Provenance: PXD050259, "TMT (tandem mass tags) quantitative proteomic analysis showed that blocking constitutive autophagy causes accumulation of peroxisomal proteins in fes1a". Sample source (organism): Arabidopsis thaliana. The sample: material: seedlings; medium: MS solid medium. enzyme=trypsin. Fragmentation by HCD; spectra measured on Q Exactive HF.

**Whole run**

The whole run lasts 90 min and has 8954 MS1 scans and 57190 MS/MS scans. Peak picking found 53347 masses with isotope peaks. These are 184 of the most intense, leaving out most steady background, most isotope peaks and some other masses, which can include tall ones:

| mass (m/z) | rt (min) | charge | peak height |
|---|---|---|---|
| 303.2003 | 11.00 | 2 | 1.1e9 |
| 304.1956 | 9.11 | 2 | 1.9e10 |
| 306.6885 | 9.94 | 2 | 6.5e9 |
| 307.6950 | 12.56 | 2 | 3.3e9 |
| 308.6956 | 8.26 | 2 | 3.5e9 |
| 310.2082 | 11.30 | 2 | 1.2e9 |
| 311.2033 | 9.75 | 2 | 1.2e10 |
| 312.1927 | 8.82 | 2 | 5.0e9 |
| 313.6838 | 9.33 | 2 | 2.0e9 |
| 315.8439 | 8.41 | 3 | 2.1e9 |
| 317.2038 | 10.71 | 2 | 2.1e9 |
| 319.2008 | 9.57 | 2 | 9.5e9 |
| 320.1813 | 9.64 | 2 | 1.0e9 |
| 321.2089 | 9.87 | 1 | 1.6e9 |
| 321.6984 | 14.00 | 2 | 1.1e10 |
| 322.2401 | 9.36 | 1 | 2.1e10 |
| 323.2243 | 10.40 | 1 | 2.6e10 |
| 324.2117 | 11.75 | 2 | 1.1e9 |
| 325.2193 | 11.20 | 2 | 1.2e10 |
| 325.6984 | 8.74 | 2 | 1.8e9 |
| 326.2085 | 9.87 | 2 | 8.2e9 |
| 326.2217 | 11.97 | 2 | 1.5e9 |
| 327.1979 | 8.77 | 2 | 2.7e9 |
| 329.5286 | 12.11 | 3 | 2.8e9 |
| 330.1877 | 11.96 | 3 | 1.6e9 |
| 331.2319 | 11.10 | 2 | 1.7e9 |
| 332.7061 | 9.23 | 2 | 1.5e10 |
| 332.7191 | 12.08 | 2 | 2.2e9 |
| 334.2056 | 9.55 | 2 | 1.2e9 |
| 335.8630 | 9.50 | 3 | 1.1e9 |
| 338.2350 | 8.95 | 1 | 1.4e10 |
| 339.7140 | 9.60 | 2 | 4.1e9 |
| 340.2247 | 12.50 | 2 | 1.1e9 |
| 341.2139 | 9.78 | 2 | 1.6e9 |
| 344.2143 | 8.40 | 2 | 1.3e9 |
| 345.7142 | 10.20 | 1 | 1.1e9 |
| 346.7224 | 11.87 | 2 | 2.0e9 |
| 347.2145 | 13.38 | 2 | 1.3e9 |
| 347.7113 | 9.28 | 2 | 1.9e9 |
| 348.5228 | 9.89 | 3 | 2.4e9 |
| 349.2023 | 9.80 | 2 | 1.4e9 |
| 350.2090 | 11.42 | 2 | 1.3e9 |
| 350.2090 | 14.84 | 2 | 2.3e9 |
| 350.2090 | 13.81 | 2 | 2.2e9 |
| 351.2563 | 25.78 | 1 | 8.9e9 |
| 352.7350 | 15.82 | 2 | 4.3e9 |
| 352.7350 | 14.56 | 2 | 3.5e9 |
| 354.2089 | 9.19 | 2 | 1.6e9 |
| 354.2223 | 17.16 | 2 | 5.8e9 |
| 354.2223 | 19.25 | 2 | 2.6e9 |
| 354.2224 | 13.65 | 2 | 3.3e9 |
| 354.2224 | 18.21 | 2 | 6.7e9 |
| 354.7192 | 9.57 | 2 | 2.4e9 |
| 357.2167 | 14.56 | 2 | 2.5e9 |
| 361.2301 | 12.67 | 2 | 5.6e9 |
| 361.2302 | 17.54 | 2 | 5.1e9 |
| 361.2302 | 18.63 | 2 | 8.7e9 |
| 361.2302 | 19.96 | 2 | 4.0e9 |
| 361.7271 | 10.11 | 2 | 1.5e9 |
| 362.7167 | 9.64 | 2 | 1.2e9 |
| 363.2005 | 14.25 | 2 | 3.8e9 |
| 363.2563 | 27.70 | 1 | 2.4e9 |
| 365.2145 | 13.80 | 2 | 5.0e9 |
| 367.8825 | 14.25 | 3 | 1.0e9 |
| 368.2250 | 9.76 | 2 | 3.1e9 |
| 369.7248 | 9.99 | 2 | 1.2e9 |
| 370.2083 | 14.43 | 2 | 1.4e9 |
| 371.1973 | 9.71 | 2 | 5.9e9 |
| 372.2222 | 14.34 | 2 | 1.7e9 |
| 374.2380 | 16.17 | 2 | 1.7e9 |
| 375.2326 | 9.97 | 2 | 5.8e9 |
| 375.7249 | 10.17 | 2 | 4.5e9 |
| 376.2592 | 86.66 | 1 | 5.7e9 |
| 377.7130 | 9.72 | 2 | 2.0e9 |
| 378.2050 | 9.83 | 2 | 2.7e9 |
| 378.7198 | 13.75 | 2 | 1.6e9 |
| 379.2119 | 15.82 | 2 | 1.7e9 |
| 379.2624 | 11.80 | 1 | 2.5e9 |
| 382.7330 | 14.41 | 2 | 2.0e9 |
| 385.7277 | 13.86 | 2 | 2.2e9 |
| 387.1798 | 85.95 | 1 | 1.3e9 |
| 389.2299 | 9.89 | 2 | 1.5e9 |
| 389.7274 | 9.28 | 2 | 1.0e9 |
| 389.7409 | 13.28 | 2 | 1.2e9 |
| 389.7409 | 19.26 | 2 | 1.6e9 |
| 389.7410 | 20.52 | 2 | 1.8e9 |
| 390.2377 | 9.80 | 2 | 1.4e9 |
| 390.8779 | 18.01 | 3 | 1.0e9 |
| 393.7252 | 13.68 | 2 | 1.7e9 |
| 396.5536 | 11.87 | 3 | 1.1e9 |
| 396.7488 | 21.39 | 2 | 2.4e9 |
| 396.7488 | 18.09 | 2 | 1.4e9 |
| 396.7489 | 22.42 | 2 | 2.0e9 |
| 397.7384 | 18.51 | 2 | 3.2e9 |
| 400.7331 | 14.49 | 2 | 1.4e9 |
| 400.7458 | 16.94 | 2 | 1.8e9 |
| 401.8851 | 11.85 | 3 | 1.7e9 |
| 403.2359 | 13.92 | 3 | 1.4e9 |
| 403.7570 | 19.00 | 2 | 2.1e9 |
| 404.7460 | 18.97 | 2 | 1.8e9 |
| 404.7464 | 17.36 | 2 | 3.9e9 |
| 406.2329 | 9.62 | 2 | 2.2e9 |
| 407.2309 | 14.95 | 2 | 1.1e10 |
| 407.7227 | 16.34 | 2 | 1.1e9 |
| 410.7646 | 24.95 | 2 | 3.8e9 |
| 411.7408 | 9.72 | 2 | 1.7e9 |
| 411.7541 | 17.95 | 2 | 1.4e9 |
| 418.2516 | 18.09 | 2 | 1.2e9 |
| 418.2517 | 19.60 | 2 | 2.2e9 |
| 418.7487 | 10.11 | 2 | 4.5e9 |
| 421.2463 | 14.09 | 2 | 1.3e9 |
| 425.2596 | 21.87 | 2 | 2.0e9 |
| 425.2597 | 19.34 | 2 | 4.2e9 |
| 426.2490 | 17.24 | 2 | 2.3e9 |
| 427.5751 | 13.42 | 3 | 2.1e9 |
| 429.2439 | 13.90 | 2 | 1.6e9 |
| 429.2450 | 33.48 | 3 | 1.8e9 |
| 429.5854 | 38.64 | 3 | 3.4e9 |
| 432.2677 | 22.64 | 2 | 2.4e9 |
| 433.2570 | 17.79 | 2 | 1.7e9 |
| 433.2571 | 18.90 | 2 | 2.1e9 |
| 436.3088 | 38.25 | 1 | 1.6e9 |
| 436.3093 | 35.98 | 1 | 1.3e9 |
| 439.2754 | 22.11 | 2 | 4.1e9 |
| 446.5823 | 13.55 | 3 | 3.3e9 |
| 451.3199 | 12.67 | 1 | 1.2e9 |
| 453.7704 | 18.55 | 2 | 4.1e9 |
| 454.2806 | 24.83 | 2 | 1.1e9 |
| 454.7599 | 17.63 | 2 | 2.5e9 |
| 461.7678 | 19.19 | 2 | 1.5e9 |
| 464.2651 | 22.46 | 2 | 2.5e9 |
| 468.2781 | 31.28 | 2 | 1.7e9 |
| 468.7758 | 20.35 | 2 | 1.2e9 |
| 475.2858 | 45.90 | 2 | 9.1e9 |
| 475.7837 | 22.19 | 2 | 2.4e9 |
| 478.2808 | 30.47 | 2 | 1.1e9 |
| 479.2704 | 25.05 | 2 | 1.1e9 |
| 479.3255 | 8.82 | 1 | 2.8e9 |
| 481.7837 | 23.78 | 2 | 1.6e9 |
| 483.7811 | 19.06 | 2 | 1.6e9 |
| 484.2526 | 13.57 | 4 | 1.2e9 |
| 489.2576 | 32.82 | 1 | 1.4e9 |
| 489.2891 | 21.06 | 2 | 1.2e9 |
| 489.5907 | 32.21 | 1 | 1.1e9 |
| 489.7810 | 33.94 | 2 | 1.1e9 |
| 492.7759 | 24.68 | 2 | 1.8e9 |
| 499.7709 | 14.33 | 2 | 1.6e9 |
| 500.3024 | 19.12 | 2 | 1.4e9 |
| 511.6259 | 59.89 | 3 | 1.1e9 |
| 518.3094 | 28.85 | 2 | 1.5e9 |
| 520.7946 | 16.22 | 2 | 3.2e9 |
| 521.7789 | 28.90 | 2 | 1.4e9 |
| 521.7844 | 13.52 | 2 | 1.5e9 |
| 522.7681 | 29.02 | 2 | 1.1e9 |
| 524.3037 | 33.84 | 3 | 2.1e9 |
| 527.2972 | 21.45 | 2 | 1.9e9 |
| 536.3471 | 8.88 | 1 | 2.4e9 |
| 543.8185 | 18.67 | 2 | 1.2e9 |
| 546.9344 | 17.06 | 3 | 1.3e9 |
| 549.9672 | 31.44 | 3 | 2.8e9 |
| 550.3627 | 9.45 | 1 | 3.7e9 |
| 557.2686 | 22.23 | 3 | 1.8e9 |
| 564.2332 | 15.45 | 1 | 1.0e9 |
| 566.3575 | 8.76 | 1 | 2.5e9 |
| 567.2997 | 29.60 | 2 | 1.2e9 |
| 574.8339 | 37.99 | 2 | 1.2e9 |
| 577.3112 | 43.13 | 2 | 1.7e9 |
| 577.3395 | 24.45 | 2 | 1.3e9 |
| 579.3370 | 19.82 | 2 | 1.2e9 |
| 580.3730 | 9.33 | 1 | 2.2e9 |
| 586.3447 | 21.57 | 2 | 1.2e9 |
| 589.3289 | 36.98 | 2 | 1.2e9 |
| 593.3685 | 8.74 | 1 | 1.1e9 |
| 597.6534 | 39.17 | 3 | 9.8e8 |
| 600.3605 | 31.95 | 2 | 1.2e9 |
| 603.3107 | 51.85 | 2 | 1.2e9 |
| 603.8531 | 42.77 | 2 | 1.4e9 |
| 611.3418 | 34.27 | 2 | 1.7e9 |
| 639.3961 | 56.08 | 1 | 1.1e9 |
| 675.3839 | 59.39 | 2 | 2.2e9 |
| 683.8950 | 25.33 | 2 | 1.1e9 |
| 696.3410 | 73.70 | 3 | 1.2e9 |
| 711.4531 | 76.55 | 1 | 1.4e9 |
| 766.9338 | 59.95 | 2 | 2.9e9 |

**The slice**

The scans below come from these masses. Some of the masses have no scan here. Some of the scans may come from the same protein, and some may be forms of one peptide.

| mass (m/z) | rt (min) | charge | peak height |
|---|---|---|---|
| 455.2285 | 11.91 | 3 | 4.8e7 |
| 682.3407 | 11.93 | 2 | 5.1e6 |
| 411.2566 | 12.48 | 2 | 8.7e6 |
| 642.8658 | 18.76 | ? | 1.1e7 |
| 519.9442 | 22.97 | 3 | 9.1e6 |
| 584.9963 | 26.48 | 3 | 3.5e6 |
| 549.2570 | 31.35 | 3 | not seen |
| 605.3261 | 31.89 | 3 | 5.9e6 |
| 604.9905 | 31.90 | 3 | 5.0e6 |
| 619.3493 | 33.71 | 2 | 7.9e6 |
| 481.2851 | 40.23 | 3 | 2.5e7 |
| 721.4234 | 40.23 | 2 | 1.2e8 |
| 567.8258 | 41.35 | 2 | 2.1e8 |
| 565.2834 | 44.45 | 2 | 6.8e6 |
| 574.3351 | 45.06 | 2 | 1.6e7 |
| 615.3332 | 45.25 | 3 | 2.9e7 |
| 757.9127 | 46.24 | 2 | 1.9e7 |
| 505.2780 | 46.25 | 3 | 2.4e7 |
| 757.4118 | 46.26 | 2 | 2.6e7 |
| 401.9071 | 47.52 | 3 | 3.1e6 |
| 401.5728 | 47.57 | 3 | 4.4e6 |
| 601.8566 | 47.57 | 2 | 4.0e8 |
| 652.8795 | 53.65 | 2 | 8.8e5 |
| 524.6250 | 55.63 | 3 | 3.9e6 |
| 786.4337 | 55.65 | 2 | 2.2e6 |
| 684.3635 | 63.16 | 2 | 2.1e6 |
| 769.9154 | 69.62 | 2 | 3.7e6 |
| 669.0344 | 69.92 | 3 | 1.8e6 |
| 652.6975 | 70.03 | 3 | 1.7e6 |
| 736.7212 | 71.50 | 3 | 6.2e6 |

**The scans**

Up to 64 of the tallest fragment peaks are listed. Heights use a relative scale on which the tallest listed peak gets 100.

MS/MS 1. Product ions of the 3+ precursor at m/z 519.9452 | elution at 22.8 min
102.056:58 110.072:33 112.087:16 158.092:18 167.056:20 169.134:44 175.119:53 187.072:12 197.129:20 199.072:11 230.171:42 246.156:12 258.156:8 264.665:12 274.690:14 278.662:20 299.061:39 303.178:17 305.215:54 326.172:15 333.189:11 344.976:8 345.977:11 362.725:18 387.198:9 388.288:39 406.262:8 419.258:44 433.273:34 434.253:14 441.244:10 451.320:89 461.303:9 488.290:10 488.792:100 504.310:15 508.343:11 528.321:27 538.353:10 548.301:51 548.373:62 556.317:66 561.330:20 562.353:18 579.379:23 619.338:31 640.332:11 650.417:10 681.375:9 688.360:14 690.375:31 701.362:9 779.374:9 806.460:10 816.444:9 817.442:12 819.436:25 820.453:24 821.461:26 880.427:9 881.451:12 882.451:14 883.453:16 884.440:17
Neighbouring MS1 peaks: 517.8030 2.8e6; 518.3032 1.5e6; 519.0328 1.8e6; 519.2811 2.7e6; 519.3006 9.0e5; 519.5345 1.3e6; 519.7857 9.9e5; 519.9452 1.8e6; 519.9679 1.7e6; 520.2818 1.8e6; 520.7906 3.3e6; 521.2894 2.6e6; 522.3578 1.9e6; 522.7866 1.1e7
Best match: [+304.2071]-QDAC[+57.0215]EAQK[+304.2071] - 95%
Protein: Protein REDUCED CHLOROPLAST COVERAGE 2 (REC2, F4JKH6)
Peak labels: imm E 102.056 | tag ion 305.215 | b1 433.273 | y1 451.320 | b2 548.301 | y2-NH3 562.353 | y2 579.379 | b3 619.338 | y3 650.417 | b4 779.374

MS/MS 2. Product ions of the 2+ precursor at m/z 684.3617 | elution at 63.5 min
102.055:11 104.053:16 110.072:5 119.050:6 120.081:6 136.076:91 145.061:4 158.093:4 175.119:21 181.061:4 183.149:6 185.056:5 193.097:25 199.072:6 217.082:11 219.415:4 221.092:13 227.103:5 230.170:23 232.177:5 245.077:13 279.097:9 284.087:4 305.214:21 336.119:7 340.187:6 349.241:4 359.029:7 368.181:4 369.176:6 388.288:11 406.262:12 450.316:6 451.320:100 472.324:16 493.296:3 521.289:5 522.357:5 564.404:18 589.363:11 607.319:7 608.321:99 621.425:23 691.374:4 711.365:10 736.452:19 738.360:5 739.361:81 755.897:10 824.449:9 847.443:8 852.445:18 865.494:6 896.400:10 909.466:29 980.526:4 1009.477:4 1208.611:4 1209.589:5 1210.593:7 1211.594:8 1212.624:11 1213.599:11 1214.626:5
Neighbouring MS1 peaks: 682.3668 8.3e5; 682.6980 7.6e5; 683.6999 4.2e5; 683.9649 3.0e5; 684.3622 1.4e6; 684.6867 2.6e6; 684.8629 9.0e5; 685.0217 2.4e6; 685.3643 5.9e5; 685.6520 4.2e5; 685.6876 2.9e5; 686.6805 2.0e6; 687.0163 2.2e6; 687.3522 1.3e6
Best match: [+304.2071]-TDMEDLIAR - 90%
Protein: PX domain-containing protein EREL1 (EREL1, F4JTJ2) (or a close relative)
Peak labels: imm E 102.055 | imm M 104.053 | y1-NH3 158.093 | y1 175.119 | tag ion 305.214 | b1 406.262 | y4 472.324 | a2 493.296 | b2 521.289 | b5 896.400 | b6 1009.477

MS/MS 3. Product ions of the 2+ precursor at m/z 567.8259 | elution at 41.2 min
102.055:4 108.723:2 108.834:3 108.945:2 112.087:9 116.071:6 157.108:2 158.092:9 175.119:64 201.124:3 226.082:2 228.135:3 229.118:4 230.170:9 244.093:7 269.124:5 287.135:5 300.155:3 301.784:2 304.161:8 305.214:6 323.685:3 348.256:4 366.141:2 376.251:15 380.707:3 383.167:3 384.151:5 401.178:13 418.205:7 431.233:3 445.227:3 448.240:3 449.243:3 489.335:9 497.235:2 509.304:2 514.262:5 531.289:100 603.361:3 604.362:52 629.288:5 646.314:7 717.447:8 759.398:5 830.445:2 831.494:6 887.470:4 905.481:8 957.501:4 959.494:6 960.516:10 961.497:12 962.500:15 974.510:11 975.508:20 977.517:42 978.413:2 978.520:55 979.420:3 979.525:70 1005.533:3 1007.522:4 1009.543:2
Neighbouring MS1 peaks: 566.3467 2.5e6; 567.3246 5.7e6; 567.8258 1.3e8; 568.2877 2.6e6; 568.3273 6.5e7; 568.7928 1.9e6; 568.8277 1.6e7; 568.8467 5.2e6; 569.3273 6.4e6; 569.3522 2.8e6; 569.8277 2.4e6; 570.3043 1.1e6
Best match: [+304.2071]-ALDINER - 99%
Protein: Protein REDUCED CHLOROPLAST COVERAGE 2 (REC2, F4JKH6) (or a close relative)
Peak labels: imm E 102.055 | imm R-NH3 112.087 | y1-H2O 157.108 | y1-NH3 158.092 | y1 175.119 | int(LD-CO) 201.124 | int(NE-H2O) 226.082 | int(IN) 228.135 | int(LD) 229.118 | int(NE) 244.093 | y2-NH3 287.135 | y2 304.161 | tag ion 305.214 | a1 348.256 | b1 376.251 | y3-NH3 401.178 | y3 418.205 | b2 489.335 | y4-NH3 514.262 | y4 531.289 | b3 604.362 | y5-NH3 629.288 | y5 646.314 | b4 717.447 | y6 759.398 | b5 831.494

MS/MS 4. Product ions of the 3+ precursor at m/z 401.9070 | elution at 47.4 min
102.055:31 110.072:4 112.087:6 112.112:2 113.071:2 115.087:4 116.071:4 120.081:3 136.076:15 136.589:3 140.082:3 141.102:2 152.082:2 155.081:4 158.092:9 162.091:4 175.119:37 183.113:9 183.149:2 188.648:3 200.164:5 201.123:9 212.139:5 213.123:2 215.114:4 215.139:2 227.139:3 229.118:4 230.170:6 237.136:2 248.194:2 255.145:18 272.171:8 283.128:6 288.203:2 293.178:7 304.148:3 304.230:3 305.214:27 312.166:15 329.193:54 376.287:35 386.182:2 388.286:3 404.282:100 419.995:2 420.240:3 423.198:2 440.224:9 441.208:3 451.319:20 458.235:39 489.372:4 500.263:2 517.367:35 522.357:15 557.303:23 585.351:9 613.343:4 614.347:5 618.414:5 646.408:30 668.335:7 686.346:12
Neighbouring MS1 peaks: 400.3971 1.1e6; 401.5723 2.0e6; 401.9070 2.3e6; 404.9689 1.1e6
Best match: [+304.2071]-VIEVEGPR with an M+1 precursor - 99%
Protein: Large ribosomal subunit protein uL6z/uL6y (RPL9B, P49209) (or a close relative)
Peak labels: imm E 102.055 | imm R-NH3 112.087 | y2(2+) 136.589 | int(GP) 155.081 | y1-NH3 158.092 | y1 175.119 | int(EV-CO) 201.123 | int(EV) 229.118 | y2-NH3 255.145 | y2 272.171 | tag ion 305.214 | y3-NH3 312.166 | y3 329.193 | a1 376.287 | b1 404.282 | y4-H2O 440.224 | y4-NH3 441.208 | y4 458.235 | a2 489.372 | b2 517.367 | y5 557.303 | a3 618.414 | b3 646.408 | y6-H2O 668.335 | y6 686.346

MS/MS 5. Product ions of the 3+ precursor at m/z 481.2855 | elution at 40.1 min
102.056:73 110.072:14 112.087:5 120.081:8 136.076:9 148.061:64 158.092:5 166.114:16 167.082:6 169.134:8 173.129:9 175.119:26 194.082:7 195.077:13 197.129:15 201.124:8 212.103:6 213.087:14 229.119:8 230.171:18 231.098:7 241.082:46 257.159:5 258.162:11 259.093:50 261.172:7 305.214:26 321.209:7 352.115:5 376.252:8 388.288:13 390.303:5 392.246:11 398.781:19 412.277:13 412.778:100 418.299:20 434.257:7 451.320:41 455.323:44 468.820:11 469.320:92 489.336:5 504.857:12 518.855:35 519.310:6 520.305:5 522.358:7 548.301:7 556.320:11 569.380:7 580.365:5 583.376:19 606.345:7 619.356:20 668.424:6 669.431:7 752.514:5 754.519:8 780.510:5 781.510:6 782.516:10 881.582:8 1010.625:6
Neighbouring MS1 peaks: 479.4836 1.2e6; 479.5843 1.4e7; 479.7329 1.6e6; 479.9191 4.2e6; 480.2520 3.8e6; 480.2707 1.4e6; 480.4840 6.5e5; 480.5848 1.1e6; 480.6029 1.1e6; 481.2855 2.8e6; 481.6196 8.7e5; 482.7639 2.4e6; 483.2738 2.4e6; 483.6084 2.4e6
Best match: [+304.2071]-SK[+304.2071]IVEEE - 98%
Protein: Large ribosomal subunit protein uL6z/uL6y (RPL9B, P49209)
Peak labels: imm E 102.056 | y1 148.061 | y2-H2O 259.093 | tag ion 305.214 | b1 392.246 | b2(2+) 412.778 | b3(2+) 469.320 | b4(2+) 518.855 | b5(2+) 583.376

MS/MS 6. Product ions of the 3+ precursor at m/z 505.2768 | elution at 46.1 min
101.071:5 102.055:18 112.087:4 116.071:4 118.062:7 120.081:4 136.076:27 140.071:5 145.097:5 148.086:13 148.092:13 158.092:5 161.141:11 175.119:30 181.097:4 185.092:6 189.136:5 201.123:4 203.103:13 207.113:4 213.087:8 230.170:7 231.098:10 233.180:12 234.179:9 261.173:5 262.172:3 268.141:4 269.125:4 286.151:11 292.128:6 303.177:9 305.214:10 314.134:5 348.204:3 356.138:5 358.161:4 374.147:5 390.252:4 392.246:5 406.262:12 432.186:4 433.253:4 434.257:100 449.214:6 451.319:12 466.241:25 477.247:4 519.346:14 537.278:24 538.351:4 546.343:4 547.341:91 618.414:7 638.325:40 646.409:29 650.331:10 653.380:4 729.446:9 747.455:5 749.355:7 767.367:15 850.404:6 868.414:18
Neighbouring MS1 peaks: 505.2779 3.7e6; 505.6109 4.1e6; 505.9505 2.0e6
Best match: [+304.2071]-ELVTETAYQR - 99%
Protein: Protein REDUCED CHLOROPLAST COVERAGE 2 (REC2, F4JKH6)
Peak labels: imm Q 101.071 | imm E 102.055 | imm R-NH3 112.087 | imm Y 136.076 | y1-NH3 158.092 | y1 175.119 | int(VT) 201.123 | int(TE-CO) 203.103 | int(TE-H2O) 213.087 | int(TE) 231.098 | y2-NH3 286.151 | int(YQ) 292.128 | y2 303.177 | tag ion 305.214 | a1 406.262 | b1 434.257 | y3-NH3 449.214 | y3 466.241 | a2 519.346 | y4 537.278 | b2 547.341 | a3 618.414 | y5 638.325 | b3 646.409 | b4-H2O 729.446 | b4 747.455 | y6-H2O 749.355 | y6 767.367 | y7-H2O 850.404 | y7 868.414

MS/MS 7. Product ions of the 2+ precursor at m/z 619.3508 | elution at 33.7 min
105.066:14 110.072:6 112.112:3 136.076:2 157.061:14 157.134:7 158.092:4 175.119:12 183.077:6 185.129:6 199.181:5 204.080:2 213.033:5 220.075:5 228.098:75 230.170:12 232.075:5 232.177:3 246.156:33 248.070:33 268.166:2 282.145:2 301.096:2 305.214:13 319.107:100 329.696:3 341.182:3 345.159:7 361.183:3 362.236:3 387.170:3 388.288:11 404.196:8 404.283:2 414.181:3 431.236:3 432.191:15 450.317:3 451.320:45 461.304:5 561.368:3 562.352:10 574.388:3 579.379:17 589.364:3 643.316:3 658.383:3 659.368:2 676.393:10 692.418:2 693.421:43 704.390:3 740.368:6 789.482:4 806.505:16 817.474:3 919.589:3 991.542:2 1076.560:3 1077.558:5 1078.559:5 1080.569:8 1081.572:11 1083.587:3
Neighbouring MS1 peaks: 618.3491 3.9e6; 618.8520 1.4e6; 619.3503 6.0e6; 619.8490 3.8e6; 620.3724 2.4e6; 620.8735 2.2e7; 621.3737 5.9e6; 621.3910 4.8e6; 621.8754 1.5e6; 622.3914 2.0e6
Best match: SC[+57.0215]ALINQK[+304.2071] - 99%
Protein: Large ribosomal subunit protein uL6z/uL6y (RPL9B, P49209) (or a close relative)
Peak labels: int(AL-CO) 157.134 | int(AL) 185.129 | int(C[+57.0215]A-CO) 204.080 | a2 220.075 | int(C[+57.0215]A) 232.075 | b2 248.070 | b3-H2O 301.096 | tag ion 305.214 | b3 319.107 | int(C[+57.0215]AL) 345.159 | a4 404.196 | b4-H2O 414.181 | b4 432.191 | y1 451.320 | y2-H2O 561.368 | y2-NH3 562.352 | y2 579.379 | y3-NH3 676.393 | y3 693.421 | y4-NH3 789.482 | y4 806.505 | y5 919.589

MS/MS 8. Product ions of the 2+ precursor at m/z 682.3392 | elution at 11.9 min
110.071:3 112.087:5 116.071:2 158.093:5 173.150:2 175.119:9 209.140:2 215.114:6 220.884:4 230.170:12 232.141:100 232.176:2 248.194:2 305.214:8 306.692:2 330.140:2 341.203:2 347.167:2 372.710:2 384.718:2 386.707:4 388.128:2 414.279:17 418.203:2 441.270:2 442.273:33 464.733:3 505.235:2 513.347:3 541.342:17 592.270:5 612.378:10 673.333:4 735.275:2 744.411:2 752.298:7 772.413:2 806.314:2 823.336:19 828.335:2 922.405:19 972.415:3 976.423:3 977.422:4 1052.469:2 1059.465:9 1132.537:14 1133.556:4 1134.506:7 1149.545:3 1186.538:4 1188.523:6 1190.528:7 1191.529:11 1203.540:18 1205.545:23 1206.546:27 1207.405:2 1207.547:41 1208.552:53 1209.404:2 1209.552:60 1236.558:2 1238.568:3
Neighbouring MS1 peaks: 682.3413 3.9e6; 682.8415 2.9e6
Best match: [+304.2071]-HVAC[+57.0215]SSADGR - 99%
Protein: Protein REDUCED CHLOROPLAST COVERAGE 2 (REC2, F4JKH6)
Peak labels: imm H 110.071 | imm R-NH3 112.087 | y1-NH3 158.093 | y1 175.119 | y2-NH3 215.114 | y2 232.141 | tag ion 305.214 | y3-NH3 330.140 | y3 347.167 | a1 414.279 | y4 418.203 | b1 442.273 | b6-H2O(2+) 464.733 | y5 505.235 | a2 513.347 | b2 541.342 | y6 592.270 | b3 612.378 | p-H2O(2+) 673.333 | y7-NH3 735.275 | a4 744.411 | y7 752.298 | b4 772.413 | y8-NH3 806.314 | y8 823.336 | y9 922.405 | b8 1132.537

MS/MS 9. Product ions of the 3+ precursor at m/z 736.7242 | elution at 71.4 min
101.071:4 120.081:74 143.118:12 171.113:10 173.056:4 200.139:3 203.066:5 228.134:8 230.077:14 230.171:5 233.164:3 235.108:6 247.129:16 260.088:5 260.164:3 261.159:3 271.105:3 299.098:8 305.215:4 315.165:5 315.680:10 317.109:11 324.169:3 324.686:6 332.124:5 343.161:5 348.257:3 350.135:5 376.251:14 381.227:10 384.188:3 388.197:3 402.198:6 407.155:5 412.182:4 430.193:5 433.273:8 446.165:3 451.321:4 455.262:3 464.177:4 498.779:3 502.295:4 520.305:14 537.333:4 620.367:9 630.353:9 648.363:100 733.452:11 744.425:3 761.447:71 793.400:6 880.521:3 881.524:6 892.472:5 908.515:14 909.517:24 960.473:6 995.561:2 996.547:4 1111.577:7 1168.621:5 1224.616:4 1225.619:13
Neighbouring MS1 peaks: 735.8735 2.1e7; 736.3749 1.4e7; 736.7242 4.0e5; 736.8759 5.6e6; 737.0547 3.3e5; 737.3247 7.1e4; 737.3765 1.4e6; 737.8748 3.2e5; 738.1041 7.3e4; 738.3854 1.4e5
Best match: [+304.2071]-SDGTQVLEISQEELAQR with an M+1 precursor - 45%
Protein: Protein REDUCED CHLOROPLAST COVERAGE 2 (REC2, F4JKH6), if the peptide is right
Peak labels: imm Q 101.071 | tag ion 305.215 | b5 793.400 | b6 892.472 | y8 960.473

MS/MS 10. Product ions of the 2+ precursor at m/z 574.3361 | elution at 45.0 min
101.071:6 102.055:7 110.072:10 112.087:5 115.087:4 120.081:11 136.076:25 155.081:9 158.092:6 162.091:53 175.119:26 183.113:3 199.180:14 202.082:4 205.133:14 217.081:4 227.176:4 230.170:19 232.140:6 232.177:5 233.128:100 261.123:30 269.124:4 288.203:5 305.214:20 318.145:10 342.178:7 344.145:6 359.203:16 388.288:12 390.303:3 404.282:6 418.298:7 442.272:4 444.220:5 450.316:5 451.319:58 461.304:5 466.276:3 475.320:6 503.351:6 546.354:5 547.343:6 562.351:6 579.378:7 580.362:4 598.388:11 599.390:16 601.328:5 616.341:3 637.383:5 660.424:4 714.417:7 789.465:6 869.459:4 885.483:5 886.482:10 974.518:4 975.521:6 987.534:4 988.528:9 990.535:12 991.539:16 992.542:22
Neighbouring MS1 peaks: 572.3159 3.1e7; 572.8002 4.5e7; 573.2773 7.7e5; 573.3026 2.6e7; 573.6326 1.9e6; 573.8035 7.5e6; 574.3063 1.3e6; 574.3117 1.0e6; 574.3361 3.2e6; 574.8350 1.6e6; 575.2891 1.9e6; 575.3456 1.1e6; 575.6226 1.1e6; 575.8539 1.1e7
Best match: [+304.2071]-LEIEPSR - 90%
Protein: Protein REDUCED CHLOROPLAST COVERAGE 2 (REC2, F4JKH6)
Peak labels: imm E 102.055 | imm R-NH3 112.087 | y1-NH3 158.092 | y1 175.119 | tag ion 305.214 | y3-NH3 342.178 | y3 359.203 | a1 390.303 | b1 418.298 | b2 547.343 | y5 601.328 | b3 660.424 | b4 789.465

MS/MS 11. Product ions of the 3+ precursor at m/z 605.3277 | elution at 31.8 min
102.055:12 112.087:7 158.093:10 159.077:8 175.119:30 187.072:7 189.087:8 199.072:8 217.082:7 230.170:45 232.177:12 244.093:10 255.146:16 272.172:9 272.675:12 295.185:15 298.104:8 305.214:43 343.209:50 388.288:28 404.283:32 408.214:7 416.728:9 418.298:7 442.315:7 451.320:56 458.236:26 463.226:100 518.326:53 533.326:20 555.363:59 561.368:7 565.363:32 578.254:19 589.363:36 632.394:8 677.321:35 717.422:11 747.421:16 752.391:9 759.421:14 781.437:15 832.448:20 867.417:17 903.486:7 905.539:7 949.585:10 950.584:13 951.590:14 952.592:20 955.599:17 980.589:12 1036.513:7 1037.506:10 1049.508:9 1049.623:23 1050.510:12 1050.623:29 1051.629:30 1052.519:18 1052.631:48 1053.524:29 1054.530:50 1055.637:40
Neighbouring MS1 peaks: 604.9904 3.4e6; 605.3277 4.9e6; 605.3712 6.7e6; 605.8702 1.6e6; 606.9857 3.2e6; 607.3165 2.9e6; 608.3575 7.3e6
Best match: [+304.2071]-VNAQDAESENK[+304.2071] with an M+1 precursor - 99%
Protein: Protein REDUCED CHLOROPLAST COVERAGE 2 (REC2, F4JKH6)
Peak labels: imm E 102.055 | tag ion 305.214 | b1 404.283 | y1 451.320 | b2 518.326 | a3 561.368 | y2 565.363 | b3 589.363 | b4 717.422 | y4 781.437 | b5 832.448 | b6 903.486

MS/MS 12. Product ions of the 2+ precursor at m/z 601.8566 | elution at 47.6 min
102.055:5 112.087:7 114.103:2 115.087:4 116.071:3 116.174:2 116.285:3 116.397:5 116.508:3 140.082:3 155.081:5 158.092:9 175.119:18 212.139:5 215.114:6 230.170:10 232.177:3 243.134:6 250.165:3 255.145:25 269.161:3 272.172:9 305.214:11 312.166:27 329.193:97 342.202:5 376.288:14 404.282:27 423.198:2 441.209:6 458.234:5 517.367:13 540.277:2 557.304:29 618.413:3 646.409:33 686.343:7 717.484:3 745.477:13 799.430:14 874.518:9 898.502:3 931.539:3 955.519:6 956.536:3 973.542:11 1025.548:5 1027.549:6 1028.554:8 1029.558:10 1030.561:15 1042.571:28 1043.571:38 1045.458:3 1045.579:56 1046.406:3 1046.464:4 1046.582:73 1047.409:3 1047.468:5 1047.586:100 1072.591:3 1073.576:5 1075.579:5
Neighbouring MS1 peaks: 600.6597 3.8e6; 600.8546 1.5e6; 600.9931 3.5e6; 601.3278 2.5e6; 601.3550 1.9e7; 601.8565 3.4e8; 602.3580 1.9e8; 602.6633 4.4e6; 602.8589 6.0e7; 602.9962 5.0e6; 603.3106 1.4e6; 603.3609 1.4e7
Best match: [+304.2071]-VIEVEGPR - 99%
Protein: Large ribosomal subunit protein uL6z/uL6y (RPL9B, P49209) (or a close relative)
Peak labels: imm E 102.055 | imm R-NH3 112.087 | int(GP) 155.081 | y1-NH3 158.092 | y1 175.119 | int(IE) 243.134 | y2-NH3 255.145 | y2 272.172 | tag ion 305.214 | y3-NH3 312.166 | y3 329.193 | int(IEV) 342.202 | a1 376.288 | b1 404.282 | y4-NH3 441.209 | y4 458.234 | b2 517.367 | y5-NH3 540.277 | y5 557.304 | a3 618.413 | b3 646.409 | y6 686.343 | a4 717.484 | b4 745.477 | y7 799.430 | b5 874.518 | b6 931.539

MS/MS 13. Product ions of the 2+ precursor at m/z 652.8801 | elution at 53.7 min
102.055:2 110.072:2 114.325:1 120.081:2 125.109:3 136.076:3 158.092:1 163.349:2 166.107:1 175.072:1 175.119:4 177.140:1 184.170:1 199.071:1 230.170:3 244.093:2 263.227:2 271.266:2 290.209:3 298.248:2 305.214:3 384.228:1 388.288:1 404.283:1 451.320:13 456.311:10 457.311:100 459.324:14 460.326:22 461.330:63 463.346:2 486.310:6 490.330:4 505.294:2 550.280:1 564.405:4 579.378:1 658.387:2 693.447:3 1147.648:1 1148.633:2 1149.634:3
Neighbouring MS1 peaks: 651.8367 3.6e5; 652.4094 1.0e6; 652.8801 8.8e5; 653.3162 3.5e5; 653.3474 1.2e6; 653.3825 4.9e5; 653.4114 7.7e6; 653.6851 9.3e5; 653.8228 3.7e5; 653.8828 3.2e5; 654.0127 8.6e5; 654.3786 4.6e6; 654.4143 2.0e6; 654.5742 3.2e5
Best match: [+304.2071]-VWGAGAQRR - 35%; or [+304.2071]-VQDAVELAR - 25%
Another sequence also explains some of the peaks.
Peak labels (first sequence): y1-NH3 158.092 | y1 175.119 | tag ion 305.214 | b1 404.283 | y6 658.387

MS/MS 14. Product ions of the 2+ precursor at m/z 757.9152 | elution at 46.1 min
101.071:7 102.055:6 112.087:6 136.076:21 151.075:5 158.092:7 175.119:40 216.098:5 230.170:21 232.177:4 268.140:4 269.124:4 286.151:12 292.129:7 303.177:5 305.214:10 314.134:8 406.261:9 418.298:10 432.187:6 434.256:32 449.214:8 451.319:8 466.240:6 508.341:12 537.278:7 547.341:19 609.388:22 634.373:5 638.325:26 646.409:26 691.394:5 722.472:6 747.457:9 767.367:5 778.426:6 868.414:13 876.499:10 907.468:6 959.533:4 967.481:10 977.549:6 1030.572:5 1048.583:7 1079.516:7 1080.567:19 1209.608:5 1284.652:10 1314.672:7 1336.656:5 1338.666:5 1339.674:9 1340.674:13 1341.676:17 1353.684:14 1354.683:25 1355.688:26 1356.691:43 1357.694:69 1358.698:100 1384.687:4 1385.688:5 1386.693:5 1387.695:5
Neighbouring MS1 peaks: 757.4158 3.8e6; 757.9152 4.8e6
Best match: [+304.2071]-ELVTETAYQR with an M+1 precursor - 99%
Protein: Protein REDUCED CHLOROPLAST COVERAGE 2 (REC2, F4JKH6)
Peak labels: imm Q 101.071 | imm E 102.055 | imm R-NH3 112.087 | imm Y 136.076 | y1-NH3 158.092 | y1 175.119 | y2-NH3 286.151 | y2 303.177 | tag ion 305.214 | a1 406.261 | b1 434.256 | y3-NH3 449.214 | y3 466.240 | y4 537.278 | b2 547.341 | y5 638.325 | b3 646.409 | b4 747.457 | y6 767.367 | y7 868.414 | b5 876.499 | b6-H2O 959.533 | y8 967.481 | b6 977.549 | b7-H2O 1030.572 | b7 1048.583 | y9 1080.567

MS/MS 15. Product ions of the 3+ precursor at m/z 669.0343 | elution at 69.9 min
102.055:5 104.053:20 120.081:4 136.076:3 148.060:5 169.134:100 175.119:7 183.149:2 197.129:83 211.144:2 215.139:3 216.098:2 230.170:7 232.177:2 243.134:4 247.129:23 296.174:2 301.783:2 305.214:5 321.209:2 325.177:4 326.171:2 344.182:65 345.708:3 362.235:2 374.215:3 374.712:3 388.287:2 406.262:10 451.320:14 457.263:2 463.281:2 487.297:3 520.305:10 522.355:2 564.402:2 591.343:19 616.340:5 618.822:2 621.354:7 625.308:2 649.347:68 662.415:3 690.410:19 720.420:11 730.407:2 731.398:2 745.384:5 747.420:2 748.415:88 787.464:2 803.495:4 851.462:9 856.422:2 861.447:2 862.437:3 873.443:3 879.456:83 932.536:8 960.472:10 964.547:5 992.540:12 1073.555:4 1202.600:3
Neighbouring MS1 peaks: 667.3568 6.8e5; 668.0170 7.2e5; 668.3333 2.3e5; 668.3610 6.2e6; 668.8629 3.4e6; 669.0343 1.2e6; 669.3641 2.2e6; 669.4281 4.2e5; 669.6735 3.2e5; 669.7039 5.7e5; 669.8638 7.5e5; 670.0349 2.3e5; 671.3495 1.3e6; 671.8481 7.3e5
Best match: [+304.2071]-GTQVLEISQEELAQR - 99%
Protein: Protein REDUCED CHLOROPLAST COVERAGE 2 (REC2, F4JKH6)
Peak labels: imm E 102.055 | y1 175.119 | tag ion 305.214 | b1 362.235 | y3 374.215 | b2 463.281 | y4 487.297 | b3 591.343 | y5 616.340 | a4 662.415 | b4 690.410 | y6 745.384 | b5 803.495 | y7-NH3 856.422 | y7 873.443 | b6 932.536 | y8 960.472 | y9 1073.555 | y10 1202.600

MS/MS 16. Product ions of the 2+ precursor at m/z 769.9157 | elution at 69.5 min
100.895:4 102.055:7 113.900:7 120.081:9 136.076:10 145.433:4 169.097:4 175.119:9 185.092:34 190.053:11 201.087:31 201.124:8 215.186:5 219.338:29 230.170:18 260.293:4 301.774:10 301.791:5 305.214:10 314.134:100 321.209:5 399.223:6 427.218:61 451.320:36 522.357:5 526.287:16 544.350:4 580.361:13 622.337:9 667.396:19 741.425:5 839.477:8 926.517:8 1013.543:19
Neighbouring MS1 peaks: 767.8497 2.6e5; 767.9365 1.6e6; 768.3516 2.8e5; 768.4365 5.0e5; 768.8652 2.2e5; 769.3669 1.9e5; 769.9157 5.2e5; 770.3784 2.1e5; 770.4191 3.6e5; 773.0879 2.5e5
Best match: [+42.0106]-AAELVSSATSEK[+304.2071] - 99%
Protein: TOM1-like protein 5 (TOL5, Q9FFQ0)
Peak labels: imm E 102.055 | b2 185.092 | int(AE) 201.087 | tag ion 305.214 | b3 314.134 | a4 399.223 | b4 427.218 | y1 451.320 | b5 526.287 | y2 580.361 | y3 667.396 | y5 839.477 | y6 926.517 | y7 1013.543

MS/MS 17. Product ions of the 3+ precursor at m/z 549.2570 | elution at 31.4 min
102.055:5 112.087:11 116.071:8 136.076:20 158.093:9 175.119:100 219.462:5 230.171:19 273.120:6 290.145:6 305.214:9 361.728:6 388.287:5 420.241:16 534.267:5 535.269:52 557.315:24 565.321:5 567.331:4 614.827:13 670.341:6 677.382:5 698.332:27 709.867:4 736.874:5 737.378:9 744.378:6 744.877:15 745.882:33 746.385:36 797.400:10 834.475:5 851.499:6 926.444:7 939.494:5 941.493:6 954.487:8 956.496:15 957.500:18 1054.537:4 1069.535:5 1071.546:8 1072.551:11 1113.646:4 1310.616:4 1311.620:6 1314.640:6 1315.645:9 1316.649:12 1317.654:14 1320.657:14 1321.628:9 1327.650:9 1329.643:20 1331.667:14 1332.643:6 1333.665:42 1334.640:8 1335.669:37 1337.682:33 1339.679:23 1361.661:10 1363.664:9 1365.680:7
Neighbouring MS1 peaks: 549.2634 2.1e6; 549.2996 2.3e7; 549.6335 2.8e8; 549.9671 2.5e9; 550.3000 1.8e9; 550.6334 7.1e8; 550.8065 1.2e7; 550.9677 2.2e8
Best match: unassigned

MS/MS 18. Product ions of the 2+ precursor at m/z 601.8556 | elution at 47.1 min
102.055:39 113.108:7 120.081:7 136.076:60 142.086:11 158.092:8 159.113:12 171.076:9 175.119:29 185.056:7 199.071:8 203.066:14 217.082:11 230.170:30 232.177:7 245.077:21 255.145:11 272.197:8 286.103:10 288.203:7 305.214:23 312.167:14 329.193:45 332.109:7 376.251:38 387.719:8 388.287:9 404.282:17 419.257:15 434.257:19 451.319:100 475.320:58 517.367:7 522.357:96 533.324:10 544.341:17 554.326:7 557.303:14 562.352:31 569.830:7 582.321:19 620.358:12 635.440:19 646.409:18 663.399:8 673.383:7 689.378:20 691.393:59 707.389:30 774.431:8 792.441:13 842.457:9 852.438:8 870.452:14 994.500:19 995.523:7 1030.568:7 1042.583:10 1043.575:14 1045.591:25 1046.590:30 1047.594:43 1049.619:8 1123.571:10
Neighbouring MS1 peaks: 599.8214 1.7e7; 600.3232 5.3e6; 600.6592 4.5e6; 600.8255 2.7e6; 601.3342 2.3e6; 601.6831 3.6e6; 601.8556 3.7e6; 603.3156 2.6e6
The same precursor as scan 12. Recurring here: that scan's b1, b2, b3, y1, y3 and y5.
Best match: [+304.2071]-VIEVEGPR - 90%
Protein: Large ribosomal subunit protein uL6z/uL6y (RPL9B, P49209) (or a close relative)
Peak labels: imm E 102.055 | y1-NH3 158.092 | y1 175.119 | y2-NH3 255.145 | tag ion 305.214 | y3-NH3 312.167 | y3 329.193 | b1 404.282 | b2 517.367 | y5 557.303 | b3 646.409

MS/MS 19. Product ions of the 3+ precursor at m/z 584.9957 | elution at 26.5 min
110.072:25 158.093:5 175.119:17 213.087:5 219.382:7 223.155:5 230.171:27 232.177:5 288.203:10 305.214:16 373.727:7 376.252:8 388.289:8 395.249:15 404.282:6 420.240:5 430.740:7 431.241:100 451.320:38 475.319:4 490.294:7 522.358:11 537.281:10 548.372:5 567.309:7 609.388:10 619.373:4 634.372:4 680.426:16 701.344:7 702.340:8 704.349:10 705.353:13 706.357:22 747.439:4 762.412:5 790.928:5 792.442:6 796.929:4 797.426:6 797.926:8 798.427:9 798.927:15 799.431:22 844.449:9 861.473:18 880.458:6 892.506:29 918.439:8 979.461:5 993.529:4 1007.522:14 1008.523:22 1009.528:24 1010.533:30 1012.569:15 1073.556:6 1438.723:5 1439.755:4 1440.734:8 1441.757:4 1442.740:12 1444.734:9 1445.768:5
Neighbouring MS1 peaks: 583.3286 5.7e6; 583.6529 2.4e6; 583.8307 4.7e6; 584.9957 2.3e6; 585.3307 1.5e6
Best match: [+304.2071]-VARDDPDASAK[+304.2071] - 99%
Protein: Protein REDUCED CHLOROPLAST COVERAGE 2 (REC2, F4JKH6)
Peak labels: tag ion 305.214 | b4(2+) 373.727 | b1 404.282 | b5(2+) 431.241 | y1 451.320 | b2 475.319 | y2 522.358 | b7(2+) 537.281 | y3 609.388 | y4 680.426 | b5-NH3 844.449 | b5 861.473 | y6 892.506 | b7 1073.556

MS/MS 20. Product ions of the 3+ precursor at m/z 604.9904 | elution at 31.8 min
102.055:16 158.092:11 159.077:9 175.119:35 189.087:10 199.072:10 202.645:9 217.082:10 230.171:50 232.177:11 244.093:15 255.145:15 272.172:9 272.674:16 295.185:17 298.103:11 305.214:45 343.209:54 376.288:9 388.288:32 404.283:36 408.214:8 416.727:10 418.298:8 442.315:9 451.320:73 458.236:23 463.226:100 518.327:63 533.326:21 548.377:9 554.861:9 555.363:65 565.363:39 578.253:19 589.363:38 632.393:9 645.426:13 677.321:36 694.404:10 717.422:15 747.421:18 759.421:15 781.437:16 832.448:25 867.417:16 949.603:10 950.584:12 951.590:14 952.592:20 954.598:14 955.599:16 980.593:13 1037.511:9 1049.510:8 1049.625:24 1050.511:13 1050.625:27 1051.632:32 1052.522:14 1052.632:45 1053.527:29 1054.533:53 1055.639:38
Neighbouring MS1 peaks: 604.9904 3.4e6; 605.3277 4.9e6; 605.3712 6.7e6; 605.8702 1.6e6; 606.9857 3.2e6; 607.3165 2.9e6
Best match: [+304.2071]-VNAQDAESENK[+304.2071] - 99%
Protein: Protein REDUCED CHLOROPLAST COVERAGE 2 (REC2, F4JKH6)
Peak labels: imm E 102.055 | tag ion 305.214 | a1 376.288 | b1 404.283 | y1 451.320 | b2 518.327 | y2 565.363 | b3 589.363 | y3 694.404 | b4 717.422 | y4 781.437 | b5 832.448

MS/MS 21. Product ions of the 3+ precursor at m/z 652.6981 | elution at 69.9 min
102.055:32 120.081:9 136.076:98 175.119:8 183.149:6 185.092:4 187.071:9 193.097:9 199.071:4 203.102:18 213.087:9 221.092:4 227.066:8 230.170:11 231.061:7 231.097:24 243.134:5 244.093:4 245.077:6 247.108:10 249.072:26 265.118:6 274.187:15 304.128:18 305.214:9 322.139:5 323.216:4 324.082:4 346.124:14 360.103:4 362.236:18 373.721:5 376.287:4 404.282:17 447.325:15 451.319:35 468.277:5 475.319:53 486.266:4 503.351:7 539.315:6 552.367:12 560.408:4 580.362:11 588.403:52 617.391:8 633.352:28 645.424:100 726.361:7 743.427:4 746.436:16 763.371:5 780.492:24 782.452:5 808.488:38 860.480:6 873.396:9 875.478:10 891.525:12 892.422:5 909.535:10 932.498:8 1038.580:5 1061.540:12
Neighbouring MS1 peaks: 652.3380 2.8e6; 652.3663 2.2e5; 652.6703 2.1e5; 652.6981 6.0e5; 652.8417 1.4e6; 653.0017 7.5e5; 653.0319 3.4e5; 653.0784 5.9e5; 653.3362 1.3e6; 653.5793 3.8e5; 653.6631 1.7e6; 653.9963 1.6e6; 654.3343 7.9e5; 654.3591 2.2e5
Best match: [+304.2071]-VNDLEGELETTK[+304.2071] - 99%
Protein: PX domain-containing protein EREL1 (EREL1, F4JTJ2)
Peak labels: imm E 102.055 | tag ion 305.214 | a1 376.287 | b1 404.282 | y1 451.319 | y2 552.367 | b3 633.352 | b4 746.436 | y4 782.452 | b5 875.478 | b6 932.498 | b7 1061.540

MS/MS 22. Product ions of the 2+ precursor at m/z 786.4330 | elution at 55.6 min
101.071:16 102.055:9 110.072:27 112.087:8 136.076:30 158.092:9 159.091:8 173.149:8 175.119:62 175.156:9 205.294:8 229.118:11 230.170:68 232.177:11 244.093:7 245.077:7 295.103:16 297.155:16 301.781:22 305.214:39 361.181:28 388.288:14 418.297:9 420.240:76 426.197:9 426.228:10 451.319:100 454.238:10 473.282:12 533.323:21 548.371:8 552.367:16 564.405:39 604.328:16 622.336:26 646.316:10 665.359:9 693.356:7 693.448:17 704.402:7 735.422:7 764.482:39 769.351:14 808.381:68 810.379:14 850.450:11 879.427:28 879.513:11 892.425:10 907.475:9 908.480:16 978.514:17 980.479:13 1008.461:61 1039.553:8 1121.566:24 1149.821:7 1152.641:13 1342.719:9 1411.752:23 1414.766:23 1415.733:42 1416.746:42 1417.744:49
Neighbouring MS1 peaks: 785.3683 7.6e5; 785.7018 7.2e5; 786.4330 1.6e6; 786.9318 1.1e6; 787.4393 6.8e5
Best match: [+304.2071]-DLC[+57.0215]DAELK[+304.2071] - 99%
Protein: Protein REDUCED CHLOROPLAST COVERAGE 2 (REC2, F4JKH6)
Peak labels: imm E 102.055 | tag ion 305.214 | b1 420.240 | y1 451.319 | b2 533.323 | y2 564.405 | a3 665.359 | b3 693.356 | y3 693.448 | y4 764.482 | b4 808.381 | b5 879.427 | y5 879.513 | b6 1008.461 | y6 1039.553 | b7 1121.566 | y7 1152.641

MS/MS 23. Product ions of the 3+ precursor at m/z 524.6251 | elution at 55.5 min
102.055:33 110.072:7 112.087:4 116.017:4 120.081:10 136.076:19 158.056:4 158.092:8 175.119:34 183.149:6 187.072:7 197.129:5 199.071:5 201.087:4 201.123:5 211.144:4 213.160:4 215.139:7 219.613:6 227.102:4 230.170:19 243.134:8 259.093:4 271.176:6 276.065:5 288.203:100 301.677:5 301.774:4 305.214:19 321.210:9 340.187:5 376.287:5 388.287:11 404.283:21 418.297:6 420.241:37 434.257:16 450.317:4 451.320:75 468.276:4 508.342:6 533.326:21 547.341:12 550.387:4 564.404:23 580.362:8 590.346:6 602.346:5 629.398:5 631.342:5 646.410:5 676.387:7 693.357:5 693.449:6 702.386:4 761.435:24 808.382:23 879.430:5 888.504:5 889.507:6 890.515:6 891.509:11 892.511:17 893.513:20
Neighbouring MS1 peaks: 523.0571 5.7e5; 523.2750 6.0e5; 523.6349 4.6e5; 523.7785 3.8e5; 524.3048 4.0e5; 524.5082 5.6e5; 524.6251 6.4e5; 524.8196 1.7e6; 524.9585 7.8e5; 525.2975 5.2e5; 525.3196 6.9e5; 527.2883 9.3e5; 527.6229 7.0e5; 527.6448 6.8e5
Same neutral mass as scan 22, at another charge and at about the same time. Shared peaks include scan 22's b1, b2, b3, b4, y1, y2 and y3.
Best match: [+304.2071]-DLC[+57.0215]DAELK[+304.2071] - 99%
Protein: Protein REDUCED CHLOROPLAST COVERAGE 2 (REC2, F4JKH6)
Peak labels: imm E 102.055 | tag ion 305.214 | b1 420.241 | y1 451.320 | b2 533.326 | y2 564.404 | b3 693.357 | y3 693.449 | b4 808.382

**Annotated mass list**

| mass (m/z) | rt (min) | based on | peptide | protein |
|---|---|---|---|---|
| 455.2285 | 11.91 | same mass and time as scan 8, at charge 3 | [+304.2071]-HVAC[+57.0215]SSADGR | REC2 |
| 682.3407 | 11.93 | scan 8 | [+304.2071]-HVAC[+57.0215]SSADGR | REC2 |
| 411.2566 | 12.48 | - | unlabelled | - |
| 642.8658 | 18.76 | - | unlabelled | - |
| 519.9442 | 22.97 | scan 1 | [+304.2071]-QDAC[+57.0215]EAQK[+304.2071] | REC2 |
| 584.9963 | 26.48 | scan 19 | [+304.2071]-VARDDPDASAK[+304.2071] | REC2 |
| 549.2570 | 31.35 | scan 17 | unlabelled | - |
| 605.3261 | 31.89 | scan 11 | [+304.2071]-VNAQDAESENK[+304.2071] with an M+1 precursor | REC2 |
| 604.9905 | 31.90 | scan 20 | [+304.2071]-VNAQDAESENK[+304.2071] | REC2 |
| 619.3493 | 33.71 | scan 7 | SC[+57.0215]ALINQK[+304.2071] | RPL9B (or a close relative) |
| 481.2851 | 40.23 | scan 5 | [+304.2071]-SK[+304.2071]IVEEE | RPL9B |
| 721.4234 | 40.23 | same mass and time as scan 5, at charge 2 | [+304.2071]-SK[+304.2071]IVEEE | RPL9B |
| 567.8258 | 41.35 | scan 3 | [+304.2071]-ALDINER | REC2 (or a close relative) |
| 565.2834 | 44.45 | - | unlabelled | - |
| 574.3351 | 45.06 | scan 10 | [+304.2071]-LEIEPSR | REC2 |
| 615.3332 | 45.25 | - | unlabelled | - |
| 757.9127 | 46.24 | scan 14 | [+304.2071]-ELVTETAYQR with an M+1 precursor | REC2 |
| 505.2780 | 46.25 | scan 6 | [+304.2071]-ELVTETAYQR | REC2 |
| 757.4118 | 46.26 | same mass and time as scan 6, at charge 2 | [+304.2071]-ELVTETAYQR | REC2 |
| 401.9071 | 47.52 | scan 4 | [+304.2071]-VIEVEGPR with an M+1 precursor | RPL9B (or a close relative) |
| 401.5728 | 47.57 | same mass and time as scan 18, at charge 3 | [+304.2071]-VIEVEGPR | RPL9B (or a close relative) |
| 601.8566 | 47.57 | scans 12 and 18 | [+304.2071]-VIEVEGPR | RPL9B (or a close relative) |
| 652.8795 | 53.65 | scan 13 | [+304.2071]-VWGAGAQRR (only a guess) | - |
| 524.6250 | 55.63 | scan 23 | [+304.2071]-DLC[+57.0215]DAELK[+304.2071] | REC2 |
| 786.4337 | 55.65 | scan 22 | [+304.2071]-DLC[+57.0215]DAELK[+304.2071] | REC2 |
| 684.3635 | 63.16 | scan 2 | [+304.2071]-TDMEDLIAR | EREL1 (or a close relative) |
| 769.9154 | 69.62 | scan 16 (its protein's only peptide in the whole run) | [+42.0106]-AAELVSSATSEK[+304.2071] | TOL5 (rests on one peptide) |
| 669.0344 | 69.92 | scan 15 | [+304.2071]-GTQVLEISQEELAQR | REC2 |
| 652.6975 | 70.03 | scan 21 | [+304.2071]-VNDLEGELETTK[+304.2071] | EREL1 |
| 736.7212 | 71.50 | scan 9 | [+304.2071]-SDGTQVLEISQEELAQR with an M+1 precursor (only a guess) | REC2, if the peptide is right |

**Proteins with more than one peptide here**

- Scans 1, 3, 6, 8, 10, 11, 14, 15, 19, 20, 22 and 23: 9 peptides of Protein REDUCED CHLOROPLAST COVERAGE 2 (REC2, F4JKH6). These scans cover residues 426-436, 443-457, 569-575, 674-683, 884-893, 960-966, 1414-1424, 1521-1528 and 1555-1562 of its 1819 residues. 1 of the peptides could also come from a close relative. Scan 9 may belong here too.
- Scans 2 and 21: 2 peptides of PX domain-containing protein EREL1 (EREL1, F4JTJ2). These scans cover residues 409-417 and 432-443 of its 723 residues. 1 of the peptides could also come from a close relative.
- Scans 4, 5, 7, 12 and 18: 3 peptides of Large ribosomal subunit protein uL6z/uL6y (RPL9B, P49209). These scans cover residues 24-31, 160-167 and 188-194 of its 194 residues. 2 of the peptides could also come from a close relative.